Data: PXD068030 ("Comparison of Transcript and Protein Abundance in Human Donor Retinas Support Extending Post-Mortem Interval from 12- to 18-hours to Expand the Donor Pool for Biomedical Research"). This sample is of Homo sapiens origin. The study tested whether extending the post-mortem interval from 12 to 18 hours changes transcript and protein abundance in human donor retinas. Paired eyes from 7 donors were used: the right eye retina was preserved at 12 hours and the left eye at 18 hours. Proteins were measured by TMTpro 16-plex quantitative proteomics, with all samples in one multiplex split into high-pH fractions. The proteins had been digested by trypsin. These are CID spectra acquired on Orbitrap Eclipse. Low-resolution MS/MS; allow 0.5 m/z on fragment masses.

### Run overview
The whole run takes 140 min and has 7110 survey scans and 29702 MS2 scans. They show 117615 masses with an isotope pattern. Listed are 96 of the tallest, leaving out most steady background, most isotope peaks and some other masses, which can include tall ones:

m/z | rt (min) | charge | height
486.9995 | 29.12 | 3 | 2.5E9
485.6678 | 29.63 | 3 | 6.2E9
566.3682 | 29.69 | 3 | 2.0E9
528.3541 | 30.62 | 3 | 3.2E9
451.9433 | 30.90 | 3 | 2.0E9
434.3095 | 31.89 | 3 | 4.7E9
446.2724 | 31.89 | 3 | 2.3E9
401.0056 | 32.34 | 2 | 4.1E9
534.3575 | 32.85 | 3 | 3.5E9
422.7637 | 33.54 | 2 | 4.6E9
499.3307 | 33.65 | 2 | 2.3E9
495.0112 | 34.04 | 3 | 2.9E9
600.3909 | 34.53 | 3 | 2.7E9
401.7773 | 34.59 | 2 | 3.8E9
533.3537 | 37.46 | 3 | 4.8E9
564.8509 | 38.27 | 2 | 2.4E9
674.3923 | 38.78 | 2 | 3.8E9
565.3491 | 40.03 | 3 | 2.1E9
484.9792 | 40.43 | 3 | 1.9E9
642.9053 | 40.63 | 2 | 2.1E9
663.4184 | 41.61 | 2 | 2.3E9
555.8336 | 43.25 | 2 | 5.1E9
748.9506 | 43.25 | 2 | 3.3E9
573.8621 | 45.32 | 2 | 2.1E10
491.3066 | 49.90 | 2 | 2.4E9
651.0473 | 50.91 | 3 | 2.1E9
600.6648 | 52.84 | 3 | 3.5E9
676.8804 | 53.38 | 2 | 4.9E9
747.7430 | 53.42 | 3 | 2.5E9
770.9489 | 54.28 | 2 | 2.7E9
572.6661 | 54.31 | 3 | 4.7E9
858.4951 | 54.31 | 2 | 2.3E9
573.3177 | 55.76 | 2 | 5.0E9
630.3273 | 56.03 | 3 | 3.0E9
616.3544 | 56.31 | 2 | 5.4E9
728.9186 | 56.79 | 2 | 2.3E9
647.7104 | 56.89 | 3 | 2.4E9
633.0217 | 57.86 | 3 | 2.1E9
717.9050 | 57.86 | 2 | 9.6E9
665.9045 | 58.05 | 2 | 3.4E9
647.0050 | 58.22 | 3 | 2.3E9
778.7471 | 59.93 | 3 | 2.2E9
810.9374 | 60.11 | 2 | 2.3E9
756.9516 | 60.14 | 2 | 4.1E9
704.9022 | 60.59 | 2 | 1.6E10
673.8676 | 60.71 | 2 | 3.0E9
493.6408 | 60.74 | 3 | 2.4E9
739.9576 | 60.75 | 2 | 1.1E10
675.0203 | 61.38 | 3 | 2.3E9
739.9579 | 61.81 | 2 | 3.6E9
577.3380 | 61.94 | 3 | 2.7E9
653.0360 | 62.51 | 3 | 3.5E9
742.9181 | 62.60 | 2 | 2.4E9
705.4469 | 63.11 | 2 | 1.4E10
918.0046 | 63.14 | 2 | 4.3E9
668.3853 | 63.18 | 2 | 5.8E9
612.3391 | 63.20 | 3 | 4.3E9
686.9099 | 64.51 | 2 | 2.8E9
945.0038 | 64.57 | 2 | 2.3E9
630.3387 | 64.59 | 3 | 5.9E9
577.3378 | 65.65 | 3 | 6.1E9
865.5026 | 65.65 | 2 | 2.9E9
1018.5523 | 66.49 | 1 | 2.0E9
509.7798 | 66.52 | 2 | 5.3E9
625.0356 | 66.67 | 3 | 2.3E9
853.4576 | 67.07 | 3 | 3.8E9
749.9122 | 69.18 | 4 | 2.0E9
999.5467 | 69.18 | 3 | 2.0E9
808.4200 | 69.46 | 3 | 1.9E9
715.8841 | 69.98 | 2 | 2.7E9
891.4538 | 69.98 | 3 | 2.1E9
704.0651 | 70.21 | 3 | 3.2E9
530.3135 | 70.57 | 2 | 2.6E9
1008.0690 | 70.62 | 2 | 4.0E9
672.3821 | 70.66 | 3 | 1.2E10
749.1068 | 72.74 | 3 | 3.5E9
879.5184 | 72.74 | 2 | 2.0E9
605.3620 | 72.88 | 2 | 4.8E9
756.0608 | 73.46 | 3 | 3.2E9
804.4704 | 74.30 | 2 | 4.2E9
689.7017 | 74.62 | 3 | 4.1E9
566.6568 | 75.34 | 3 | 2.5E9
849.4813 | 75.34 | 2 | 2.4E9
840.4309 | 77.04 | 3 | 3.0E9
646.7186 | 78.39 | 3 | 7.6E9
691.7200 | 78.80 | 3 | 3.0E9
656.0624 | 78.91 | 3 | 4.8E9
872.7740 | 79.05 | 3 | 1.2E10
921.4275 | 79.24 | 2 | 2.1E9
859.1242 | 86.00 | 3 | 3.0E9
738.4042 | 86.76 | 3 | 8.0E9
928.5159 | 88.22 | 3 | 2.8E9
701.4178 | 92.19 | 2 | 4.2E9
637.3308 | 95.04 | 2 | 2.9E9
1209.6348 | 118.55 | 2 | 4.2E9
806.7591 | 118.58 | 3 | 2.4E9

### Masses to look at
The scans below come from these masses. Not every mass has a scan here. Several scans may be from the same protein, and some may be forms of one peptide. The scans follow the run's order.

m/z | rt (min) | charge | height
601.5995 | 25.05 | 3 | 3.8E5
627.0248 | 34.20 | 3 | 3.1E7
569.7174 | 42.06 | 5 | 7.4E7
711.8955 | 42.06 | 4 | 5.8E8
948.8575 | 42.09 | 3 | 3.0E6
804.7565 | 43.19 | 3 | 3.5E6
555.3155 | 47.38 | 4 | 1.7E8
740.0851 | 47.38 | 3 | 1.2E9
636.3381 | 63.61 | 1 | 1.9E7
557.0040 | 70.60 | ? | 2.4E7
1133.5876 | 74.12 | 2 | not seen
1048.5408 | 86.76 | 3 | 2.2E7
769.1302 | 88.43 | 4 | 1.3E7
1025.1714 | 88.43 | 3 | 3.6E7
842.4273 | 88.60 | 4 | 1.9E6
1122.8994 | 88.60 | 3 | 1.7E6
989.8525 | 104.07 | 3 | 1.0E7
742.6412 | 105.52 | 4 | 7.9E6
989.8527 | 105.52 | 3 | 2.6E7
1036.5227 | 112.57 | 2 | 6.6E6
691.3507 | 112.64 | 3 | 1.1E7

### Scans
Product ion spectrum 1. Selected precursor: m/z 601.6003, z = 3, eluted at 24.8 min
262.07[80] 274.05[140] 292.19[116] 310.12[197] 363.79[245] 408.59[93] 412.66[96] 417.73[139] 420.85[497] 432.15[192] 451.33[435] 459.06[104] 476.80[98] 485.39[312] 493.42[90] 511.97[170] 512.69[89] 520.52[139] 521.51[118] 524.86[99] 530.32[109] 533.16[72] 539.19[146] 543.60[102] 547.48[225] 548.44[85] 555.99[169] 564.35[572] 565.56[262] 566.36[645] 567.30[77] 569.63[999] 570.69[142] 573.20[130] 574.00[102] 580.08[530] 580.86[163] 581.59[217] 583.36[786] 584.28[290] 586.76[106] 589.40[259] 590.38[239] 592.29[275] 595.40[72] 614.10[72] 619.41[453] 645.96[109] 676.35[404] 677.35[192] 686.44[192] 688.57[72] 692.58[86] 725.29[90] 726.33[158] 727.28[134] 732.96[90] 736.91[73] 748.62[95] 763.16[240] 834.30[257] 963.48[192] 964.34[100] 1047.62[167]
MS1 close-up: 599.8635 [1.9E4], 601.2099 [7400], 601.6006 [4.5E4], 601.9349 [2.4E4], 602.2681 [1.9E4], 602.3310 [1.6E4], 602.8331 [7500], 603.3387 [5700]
Peptide call: TC[Carbamidomethyl]VADESAENC[Carbamidomethyl]DK[TMTpro]
Probability correct: 0.99
Other possibilities: none
Protein: Albumin (ALB, P02768)
Identified fragments:
262.07 b2
363.79 y3(2+)
417.73 b8(2+)
420.85 y4(2+)
432.15 b4
451.33 y1
485.39 y5(2+)
539.19 b10(2+)
564.35 y7(2+)
566.36 y2
567.30 y2 isotope
619.41 b11(2+)
676.35 b6
677.35 b6 isotope
686.44 y9(2+)
726.33 y3
763.16 b7
834.30 b8
963.48 b9
964.34 b9 isotope

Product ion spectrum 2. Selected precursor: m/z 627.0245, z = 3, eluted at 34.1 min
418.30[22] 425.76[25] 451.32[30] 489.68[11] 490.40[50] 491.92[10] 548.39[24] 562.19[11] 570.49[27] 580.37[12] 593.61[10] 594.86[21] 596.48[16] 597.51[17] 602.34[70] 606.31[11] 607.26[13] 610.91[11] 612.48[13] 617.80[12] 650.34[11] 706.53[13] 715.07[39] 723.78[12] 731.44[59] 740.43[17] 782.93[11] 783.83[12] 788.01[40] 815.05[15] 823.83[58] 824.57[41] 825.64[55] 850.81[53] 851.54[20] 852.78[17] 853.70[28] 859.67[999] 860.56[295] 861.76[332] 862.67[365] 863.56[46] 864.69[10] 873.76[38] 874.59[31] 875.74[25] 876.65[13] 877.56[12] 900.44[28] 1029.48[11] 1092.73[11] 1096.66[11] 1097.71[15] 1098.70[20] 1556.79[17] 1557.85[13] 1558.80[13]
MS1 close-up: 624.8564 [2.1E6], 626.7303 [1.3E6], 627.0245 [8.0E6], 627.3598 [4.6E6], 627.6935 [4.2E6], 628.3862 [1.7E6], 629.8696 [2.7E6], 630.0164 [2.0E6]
Peptide call: [TMTpro]-LK[TMTpro]EC[Carbamidomethyl]C[Carbamidomethyl]EK[TMTpro]
Probability correct: 0.90
Other possibilities: none
Protein: Albumin (ALB, P02768) (or a close relative)
Identified fragments:
418.30 b1
425.76 b2(2+)
451.32 y1
490.40 b3(2+)
570.49 b4(2+)
715.07 b6(2+)
731.44 y6(2+)
850.81 b2
900.44 y4

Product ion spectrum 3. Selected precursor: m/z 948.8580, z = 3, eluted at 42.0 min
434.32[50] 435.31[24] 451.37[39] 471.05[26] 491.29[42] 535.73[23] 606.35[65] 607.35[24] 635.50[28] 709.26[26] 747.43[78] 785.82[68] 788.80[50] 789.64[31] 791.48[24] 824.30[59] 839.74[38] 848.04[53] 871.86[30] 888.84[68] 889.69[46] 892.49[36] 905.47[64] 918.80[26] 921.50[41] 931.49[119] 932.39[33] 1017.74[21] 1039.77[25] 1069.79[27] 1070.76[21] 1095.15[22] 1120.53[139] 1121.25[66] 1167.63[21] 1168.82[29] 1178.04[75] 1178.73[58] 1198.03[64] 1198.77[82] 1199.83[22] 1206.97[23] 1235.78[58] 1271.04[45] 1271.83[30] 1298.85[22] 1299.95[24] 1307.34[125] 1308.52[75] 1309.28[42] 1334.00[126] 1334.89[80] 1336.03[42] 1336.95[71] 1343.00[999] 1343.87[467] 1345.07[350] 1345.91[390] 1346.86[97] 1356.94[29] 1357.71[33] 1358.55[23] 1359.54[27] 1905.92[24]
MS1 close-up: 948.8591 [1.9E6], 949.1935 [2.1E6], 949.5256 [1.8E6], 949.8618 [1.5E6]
Peptide call: [TMTpro]-ADDK[TMTpro]ETC[Carbamidomethyl]FAEEGK[TMTpro]K[TMTpro]
Probability correct: 0.90
Other possibilities: none
Protein: Albumin (ALB, P02768)
Identified fragments:
434.32 y1-17
451.37 y1
471.05 y3(2+)
491.29 b2
606.35 b3
607.35 b3 isotope
709.26 y7(2+)
839.74 y9(2+)
1069.79 y4
1070.76 y4 isotope
1120.53 y11(2+)
1167.63 b5
1198.77 y5
1199.83 y5 isotope

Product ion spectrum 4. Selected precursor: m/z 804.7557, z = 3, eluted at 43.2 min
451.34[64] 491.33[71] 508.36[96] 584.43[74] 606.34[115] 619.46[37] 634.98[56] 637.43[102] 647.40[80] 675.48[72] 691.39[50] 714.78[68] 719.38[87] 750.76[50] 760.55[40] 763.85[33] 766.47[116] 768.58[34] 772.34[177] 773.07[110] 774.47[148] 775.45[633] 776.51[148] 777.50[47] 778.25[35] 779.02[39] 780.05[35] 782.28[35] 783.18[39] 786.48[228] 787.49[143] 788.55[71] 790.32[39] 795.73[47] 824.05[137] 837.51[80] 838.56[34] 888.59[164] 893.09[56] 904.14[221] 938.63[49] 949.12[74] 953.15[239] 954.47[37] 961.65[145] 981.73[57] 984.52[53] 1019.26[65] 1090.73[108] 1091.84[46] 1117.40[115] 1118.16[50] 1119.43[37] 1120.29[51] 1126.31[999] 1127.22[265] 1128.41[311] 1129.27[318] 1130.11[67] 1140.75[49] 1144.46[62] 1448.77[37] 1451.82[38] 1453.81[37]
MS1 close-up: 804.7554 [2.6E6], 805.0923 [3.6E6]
Relative to scan 3, this peptide measures about 432.31 Da lighter. Recurring here: that scan's b3 and y1. Moved by the same mass, divided by the ion's charge: scan 3's y4 to 637.43 (y3 here), y5 to 766.47 (y4 here), y11(2+) to 904.14 (y10(2+) here).
Peptide call: [TMTpro]-ADDK[TMTpro]ETC[Carbamidomethyl]FAEEGK[TMTpro]
Probability correct: 0.99
Other possibilities: none
Protein: Albumin (ALB, P02768)
Identified fragments:
451.34 y1
508.36 y2
584.43 b5(2+)
606.34 b3
619.46 y3-18
634.98 b6(2+)
637.43 y3
766.47 y4
824.05 b9(2+)
837.51 y5
838.56 y5 isotope
888.59 b10(2+)
904.14 y10(2+)
953.15 b11(2+)
961.65 y11(2+)
981.73 b12(2+)
984.52 y6
1019.26 y12(2+)

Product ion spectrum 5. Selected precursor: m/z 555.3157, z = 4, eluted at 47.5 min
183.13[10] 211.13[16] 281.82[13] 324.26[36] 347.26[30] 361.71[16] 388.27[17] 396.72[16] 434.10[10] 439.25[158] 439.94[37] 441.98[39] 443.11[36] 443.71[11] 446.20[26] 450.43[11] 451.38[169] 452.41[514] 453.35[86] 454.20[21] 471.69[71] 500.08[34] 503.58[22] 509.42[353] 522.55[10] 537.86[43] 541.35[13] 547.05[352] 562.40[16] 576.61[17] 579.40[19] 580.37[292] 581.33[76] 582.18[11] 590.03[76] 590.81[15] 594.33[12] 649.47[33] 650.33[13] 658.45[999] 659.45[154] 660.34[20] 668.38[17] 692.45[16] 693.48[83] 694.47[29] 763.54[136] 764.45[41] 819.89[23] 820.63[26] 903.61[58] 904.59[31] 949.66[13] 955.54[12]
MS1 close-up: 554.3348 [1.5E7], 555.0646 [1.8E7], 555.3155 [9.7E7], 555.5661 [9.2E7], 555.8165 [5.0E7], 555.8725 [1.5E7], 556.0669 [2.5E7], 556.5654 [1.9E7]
Peptide call: [TMTpro]-EC[Carbamidomethyl]C[Carbamidomethyl]EK[TMTpro]PLLEK[TMTpro]
Probability correct: 0.99
Other possibilities: none
Protein: Albumin (ALB, P02768)
Identified fragments:
347.26 y3(2+)
446.20 y6(3+)
451.38 y1
452.41 y5(2+)
580.37 y2
581.33 y2 isotope
649.47 b5-18(2+)
658.45 b5(2+)
693.48 y3
694.47 y3 isotope
763.54 b7(2+)
819.89 b8(2+)
903.61 y5
904.59 y5 isotope

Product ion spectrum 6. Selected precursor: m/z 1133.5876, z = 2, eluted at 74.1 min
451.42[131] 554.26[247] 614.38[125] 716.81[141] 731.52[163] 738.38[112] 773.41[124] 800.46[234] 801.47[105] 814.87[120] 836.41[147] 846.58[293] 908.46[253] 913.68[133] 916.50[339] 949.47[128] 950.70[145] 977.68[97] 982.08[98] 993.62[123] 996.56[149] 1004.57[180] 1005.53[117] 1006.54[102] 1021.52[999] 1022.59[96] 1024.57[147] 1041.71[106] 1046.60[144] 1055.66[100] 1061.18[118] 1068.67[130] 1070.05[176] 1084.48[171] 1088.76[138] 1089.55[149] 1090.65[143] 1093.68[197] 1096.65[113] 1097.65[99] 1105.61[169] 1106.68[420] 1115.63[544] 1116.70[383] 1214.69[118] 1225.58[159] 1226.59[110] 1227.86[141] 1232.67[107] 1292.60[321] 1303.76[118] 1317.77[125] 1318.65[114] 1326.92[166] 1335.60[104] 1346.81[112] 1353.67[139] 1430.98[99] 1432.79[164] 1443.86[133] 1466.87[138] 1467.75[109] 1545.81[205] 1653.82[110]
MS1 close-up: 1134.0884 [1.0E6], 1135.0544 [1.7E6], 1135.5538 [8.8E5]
Peptide call: [TMTpro]-QNC[Carbamidomethyl]ELFEQLGEYK[TMTpro]
Probability correct: 0.99
Other possibilities: none
Protein: Albumin (ALB, P02768)
Identified fragments:
451.42 y1
614.38 y2
800.46 y4
801.47 y4 isotope
836.41 b4
913.68 y5
949.47 b5
1024.57 y6-17
1041.71 y6
1096.65 b6
1097.65 b6 isotope
1225.58 b7
1226.59 b7 isotope
1317.77 y8
1318.65 y8 isotope
1335.60 b8-18
1353.67 b8
1430.98 y9
1466.87 b9
1467.75 b9 isotope

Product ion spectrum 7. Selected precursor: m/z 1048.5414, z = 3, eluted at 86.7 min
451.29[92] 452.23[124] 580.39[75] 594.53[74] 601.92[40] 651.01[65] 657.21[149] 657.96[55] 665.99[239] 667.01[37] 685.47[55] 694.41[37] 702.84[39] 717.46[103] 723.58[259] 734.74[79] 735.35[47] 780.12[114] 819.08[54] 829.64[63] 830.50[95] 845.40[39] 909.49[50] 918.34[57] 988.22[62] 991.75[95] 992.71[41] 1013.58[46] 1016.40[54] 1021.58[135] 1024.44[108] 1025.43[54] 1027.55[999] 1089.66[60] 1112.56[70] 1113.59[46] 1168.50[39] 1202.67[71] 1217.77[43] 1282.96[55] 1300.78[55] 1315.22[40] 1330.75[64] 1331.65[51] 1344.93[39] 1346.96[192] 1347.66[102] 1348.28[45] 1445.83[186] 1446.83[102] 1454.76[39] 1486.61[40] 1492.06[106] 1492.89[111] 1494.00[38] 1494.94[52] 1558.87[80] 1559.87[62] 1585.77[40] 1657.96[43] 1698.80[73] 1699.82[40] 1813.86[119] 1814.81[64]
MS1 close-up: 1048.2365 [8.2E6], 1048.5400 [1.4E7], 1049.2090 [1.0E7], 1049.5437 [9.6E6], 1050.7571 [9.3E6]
Peptide call: [TMTpro]-M[Oxidation]PC[Carbamidomethyl]AEDYLSVVLN[Deamidated]QLC[Carbamidomethyl]VLHEK[TMTpro]
Probability correct: 0.95
Other possibilities: none
Protein: Albumin (ALB, P02768)
Identified fragments:
451.29 y1
452.23 b1
580.39 y2
601.92 y7(2+)
665.99 y8(2+)
717.46 y3
723.58 y9(2+)
780.12 y10(2+)
829.64 y11(2+)
830.50 y4
909.49 b5
1024.44 b6
1025.43 b6 isotope
1027.55 b15(2+)
1089.66 y6
1202.67 y7
1330.75 y8
1331.65 y8 isotope
1346.96 y20(2+) or b20(2+)
1445.83 y9
1446.83 y9 isotope
1486.61 b10
1558.87 y10
1559.87 y10 isotope
1585.77 b11
1657.96 y11
1698.80 b12
1699.82 b12 isotope
1813.86 b13
1814.81 b13 isotope

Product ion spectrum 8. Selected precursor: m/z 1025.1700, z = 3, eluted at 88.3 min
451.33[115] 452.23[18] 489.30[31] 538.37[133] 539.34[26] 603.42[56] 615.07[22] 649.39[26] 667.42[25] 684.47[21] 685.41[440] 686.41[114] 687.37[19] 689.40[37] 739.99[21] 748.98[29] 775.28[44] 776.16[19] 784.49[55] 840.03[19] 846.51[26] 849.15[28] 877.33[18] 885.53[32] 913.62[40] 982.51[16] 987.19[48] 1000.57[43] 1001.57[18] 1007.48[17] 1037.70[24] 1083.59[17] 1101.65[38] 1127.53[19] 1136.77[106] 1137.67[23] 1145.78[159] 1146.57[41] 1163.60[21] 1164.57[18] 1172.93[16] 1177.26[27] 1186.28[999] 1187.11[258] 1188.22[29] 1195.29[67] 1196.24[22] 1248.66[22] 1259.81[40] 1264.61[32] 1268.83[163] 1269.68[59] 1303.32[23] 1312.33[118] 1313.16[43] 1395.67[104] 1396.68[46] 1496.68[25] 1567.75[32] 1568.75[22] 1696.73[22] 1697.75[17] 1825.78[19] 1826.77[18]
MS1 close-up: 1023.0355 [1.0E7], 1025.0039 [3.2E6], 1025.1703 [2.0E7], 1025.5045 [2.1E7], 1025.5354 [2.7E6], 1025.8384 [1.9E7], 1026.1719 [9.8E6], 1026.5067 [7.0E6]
Peptide call: [TMTpro]-AINPC[Carbamidomethyl]SDTTMTAEEFTDTVFSK[TMTpro]
Probability correct: 0.99
Other possibilities: none
Protein: Guanylyl cyclase-activating protein 1 (GUCA1A, P43080)
Identified fragments:
451.33 y1
452.23 y1 isotope
489.30 b2
538.37 y2
539.34 y2 isotope
603.42 b3
667.42 y3-18
685.41 y3
686.41 y3 isotope
689.40 y9(2+)
739.99 b11-18(2+)
748.98 b11(2+)
784.49 y4
849.15 b13(2+)
885.53 y5
913.62 b14(2+)
987.19 b15(2+)
1000.57 y6
1001.57 y6 isotope
1037.70 b16(2+)
1101.65 y7
1136.77 b18-18(2+)
1145.78 b18(2+)
1163.60 b8
1164.57 b8 isotope
1186.28 b19-18(2+)
1195.29 b19(2+)
1248.66 y8
1264.61 b9
1268.83 b20(2+)
1312.33 b21(2+)
1395.67 b10
1396.68 b10 isotope
1496.68 b11
1567.75 b12
1568.75 b12 isotope
1696.73 b13
1697.75 b13 isotope
1825.78 b14
1826.77 b14 isotope

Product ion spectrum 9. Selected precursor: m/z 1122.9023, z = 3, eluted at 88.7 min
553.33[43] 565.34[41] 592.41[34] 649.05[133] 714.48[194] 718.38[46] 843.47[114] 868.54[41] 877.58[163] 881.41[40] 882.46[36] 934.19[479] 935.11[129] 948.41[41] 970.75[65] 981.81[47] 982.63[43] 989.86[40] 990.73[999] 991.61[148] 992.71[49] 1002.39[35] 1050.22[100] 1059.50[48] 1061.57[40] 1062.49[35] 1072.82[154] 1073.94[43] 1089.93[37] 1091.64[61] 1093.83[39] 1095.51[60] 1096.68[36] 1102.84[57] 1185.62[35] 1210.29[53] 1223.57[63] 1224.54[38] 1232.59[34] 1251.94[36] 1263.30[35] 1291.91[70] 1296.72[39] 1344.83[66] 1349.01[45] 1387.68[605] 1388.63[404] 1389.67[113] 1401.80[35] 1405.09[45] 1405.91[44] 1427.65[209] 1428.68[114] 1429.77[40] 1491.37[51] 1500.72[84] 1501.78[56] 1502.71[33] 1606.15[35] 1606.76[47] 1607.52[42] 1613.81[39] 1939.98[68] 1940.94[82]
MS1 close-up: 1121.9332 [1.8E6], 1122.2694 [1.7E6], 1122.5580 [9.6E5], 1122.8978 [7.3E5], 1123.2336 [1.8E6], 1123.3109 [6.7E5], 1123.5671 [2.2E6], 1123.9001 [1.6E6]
Peptide call: [TMTpro]-GQSHEPENLMPTQIIPGTALYNIGDMVH
Probability correct: 0.99
Other possibilities: none
Protein: Lysine-specific demethylase 3B (KDM3B, Q7LBC6)
Identified fragments:
592.41 b8(2+)
649.05 b9(2+)
714.48 b4 or b10(2+)
843.47 b5
877.58 b13(2+)
934.19 b14(2+)
948.41 y8
970.75 y18(2+)
990.73 b15(2+)
1061.57 y9
1210.29 b20(2+)
1291.91 b21(2+)
1296.72 b9
1387.68 y13
1388.63 y13 isotope
1427.65 b10
1428.68 b10 isotope
1491.37 b25(2+)
1500.72 y14
1501.78 y14 isotope
1613.81 y15
1939.98 y18
1940.94 y18 isotope

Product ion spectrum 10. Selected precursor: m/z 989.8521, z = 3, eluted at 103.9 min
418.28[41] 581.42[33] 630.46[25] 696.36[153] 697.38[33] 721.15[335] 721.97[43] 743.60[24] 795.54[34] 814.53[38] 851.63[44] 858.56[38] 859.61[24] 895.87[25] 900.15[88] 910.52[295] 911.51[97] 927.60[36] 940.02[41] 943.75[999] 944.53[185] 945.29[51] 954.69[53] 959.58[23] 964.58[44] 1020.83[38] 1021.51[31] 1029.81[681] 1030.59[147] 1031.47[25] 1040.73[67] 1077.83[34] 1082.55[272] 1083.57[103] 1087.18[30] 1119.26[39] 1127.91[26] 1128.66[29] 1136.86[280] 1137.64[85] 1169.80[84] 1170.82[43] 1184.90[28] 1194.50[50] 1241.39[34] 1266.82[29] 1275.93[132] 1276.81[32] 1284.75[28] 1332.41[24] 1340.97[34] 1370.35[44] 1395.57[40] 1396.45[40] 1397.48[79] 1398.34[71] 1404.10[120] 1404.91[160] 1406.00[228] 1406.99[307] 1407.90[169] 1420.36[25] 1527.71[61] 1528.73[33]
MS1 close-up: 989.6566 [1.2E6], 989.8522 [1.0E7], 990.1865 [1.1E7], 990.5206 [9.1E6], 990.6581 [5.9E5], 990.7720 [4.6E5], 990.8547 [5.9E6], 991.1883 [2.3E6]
Peptide call: [TMTpro]-LYDVDGN[Deamidated]GC[Carbamidomethyl]IDRDELLTIIQAIR
Probability correct: 0.98
Other possibilities: none
Protein: Guanylyl cyclase-activating protein 1 (GUCA1A, P43080)
Identified fragments:
418.28 b1
581.42 b2
696.36 b3
697.38 b3 isotope
721.15 y12(2+)
795.54 b4
814.53 y7
900.15 b13(2+)
910.52 b5
911.51 b5 isotope
927.60 y8
943.75 y16(2+)
964.58 b14(2+)
1029.81 y18(2+)
1040.73 y9
1082.55 b7
1083.57 b7 isotope
1087.18 y19(2+)
1136.86 y20(2+)
1169.80 y10
1170.82 y10 isotope
1241.39 b19(2+)
1275.93 y22(2+)
1284.75 y11
1397.48 b22(2+)
1527.71 b11
1528.73 b11 isotope

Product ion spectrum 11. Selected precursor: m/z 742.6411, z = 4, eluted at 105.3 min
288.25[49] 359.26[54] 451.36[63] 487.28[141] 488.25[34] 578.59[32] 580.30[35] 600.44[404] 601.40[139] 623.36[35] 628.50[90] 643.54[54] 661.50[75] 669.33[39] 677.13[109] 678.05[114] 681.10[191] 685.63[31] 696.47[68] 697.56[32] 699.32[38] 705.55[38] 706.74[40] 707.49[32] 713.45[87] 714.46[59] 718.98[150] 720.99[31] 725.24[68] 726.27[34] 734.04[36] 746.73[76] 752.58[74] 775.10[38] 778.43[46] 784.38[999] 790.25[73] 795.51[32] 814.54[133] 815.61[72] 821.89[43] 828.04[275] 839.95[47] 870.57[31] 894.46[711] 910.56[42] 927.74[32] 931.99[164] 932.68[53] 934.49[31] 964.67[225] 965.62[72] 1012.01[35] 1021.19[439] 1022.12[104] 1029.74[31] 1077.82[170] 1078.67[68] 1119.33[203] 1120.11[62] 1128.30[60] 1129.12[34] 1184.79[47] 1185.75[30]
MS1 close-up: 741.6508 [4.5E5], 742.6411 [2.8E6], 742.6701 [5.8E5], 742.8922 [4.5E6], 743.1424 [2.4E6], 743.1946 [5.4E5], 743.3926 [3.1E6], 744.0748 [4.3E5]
Same neutral mass as scan 10, at another charge. The peaks in common include scan 10's b4, b14(2+), y7, y8, y12(2+) and y18(2+).
Peptide call: [TMTpro]-LYDVDGN[Deamidated]GC[Carbamidomethyl]IDRDELLTIIQAIR
Probability correct: 0.85
Other possibilities: another sequence or form (0.15)
Protein: Guanylyl cyclase-activating protein 1 (GUCA1A, P43080)
Identified fragments:
288.25 y2
359.26 y3
487.28 y4
488.25 y4 isotope
600.44 y5
601.40 y5 isotope
713.45 y6
720.99 y12(2+)
795.51 b4
814.54 y7
815.61 y7 isotope
927.74 y8
964.67 b14(2+)
1021.19 b15(2+)
1029.74 y18(2+)
1077.82 b16(2+)
1119.33 b17-18(2+)
1184.79 b18(2+)

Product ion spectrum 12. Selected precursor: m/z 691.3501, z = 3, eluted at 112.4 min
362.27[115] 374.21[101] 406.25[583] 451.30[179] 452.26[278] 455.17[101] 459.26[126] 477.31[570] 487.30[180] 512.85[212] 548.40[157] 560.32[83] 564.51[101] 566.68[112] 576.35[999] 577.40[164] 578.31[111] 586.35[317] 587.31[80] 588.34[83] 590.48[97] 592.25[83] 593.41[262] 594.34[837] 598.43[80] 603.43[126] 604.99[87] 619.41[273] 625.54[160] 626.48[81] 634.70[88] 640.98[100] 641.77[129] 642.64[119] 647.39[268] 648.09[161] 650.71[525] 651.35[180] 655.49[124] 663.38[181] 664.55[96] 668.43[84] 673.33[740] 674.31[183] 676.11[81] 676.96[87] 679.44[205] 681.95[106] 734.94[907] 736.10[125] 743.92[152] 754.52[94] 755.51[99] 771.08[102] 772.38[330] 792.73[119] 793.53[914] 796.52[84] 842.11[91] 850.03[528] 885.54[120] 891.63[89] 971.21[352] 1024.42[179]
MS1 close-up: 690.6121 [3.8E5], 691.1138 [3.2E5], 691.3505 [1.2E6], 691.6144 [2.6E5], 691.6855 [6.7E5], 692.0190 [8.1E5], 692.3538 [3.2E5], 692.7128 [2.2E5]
Compared with scan 7, this peptide measures about 1071.57 Da lighter. Recurring here: that scan's b1 and b6. Moved by the same mass: scan 7's y9 to 374.21 (y3 here), y10 to 487.30 (y4 here), y11 to 586.35 (y5 here).
Peptide call: [TMTpro]-M[Oxidation]PC[Carbamidomethyl]AEDYLSVVLNQL
Probability correct: 0.90
Other possibilities: none
Protein: Albumin (ALB, P02768)
Identified fragments:
374.21 y3
452.26 b1
487.30 y4
586.35 y5
587.31 y5 isotope
594.34 b7(2+)
650.71 b8(2+)
668.43 y6-17
734.94 b10-18(2+)
743.92 b10(2+)
772.38 y7
793.53 b11(2+)
850.03 b12(2+)
885.54 y8
971.21 b14(2+)
1024.42 b6

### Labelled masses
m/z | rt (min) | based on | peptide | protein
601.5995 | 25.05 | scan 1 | TC[Carbamidomethyl]VADESAENC[Carbamidomethyl]DK[TMTpro] | ALB
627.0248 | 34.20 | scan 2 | [TMTpro]-LK[TMTpro]EC[Carbamidomethyl]C[Carbamidomethyl]EK[TMTpro] | ALB (or a close relative)
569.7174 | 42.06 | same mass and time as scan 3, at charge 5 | [TMTpro]-ADDK[TMTpro]ETC[Carbamidomethyl]FAEEGK[TMTpro]K[TMTpro] | ALB
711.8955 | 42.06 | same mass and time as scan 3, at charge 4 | [TMTpro]-ADDK[TMTpro]ETC[Carbamidomethyl]FAEEGK[TMTpro]K[TMTpro] | ALB
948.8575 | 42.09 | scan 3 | [TMTpro]-ADDK[TMTpro]ETC[Carbamidomethyl]FAEEGK[TMTpro]K[TMTpro] | ALB
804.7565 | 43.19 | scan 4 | [TMTpro]-ADDK[TMTpro]ETC[Carbamidomethyl]FAEEGK[TMTpro] | ALB
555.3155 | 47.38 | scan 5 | [TMTpro]-EC[Carbamidomethyl]C[Carbamidomethyl]EK[TMTpro]PLLEK[TMTpro] | ALB
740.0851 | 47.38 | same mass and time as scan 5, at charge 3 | [TMTpro]-EC[Carbamidomethyl]C[Carbamidomethyl]EK[TMTpro]PLLEK[TMTpro] | ALB
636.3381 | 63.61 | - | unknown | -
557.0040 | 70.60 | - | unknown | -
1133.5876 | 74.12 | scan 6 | [TMTpro]-QNC[Carbamidomethyl]ELFEQLGEYK[TMTpro] | ALB
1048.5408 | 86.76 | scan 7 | [TMTpro]-M[Oxidation]PC[Carbamidomethyl]AEDYLSVVLN[Deamidated]QLC[Carbamidomethyl]VLHEK[TMTpro] | ALB
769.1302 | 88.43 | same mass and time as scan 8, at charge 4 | [TMTpro]-AINPC[Carbamidomethyl]SDTTMTAEEFTDTVFSK[TMTpro] | GUCA1A
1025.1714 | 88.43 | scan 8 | [TMTpro]-AINPC[Carbamidomethyl]SDTTMTAEEFTDTVFSK[TMTpro] | GUCA1A
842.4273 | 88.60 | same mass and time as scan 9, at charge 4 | [TMTpro]-GQSHEPENLMPTQIIPGTALYNIGDMVH | KDM3B
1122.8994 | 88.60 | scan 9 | [TMTpro]-GQSHEPENLMPTQIIPGTALYNIGDMVH | KDM3B
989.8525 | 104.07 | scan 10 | [TMTpro]-LYDVDGN[Deamidated]GC[Carbamidomethyl]IDRDELLTIIQAIR | GUCA1A
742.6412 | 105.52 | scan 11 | [TMTpro]-LYDVDGN[Deamidated]GC[Carbamidomethyl]IDRDELLTIIQAIR | GUCA1A
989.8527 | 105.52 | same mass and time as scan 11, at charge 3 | [TMTpro]-LYDVDGN[Deamidated]GC[Carbamidomethyl]IDRDELLTIIQAIR | GUCA1A
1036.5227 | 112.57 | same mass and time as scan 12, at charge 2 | [TMTpro]-M[Oxidation]PC[Carbamidomethyl]AEDYLSVVLNQL | ALB
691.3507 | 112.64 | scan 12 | [TMTpro]-M[Oxidation]PC[Carbamidomethyl]AEDYLSVVLNQL | ALB

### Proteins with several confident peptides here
- Scans 1, 2, 3, 4, 5, 6, 7 and 12: 8 peptides of Albumin (ALB, P02768). These scans cover residues 76-88, 299-310, 414-426, 470-490 and 585-598 of its 609 residues. 1 of the peptides could also come from a close relative.
- Scans 8, 10 and 11: 2 peptides of Guanylyl cyclase-activating protein 1 (GUCA1A, P43080). These scans cover residues 98-142 of its 201 residues.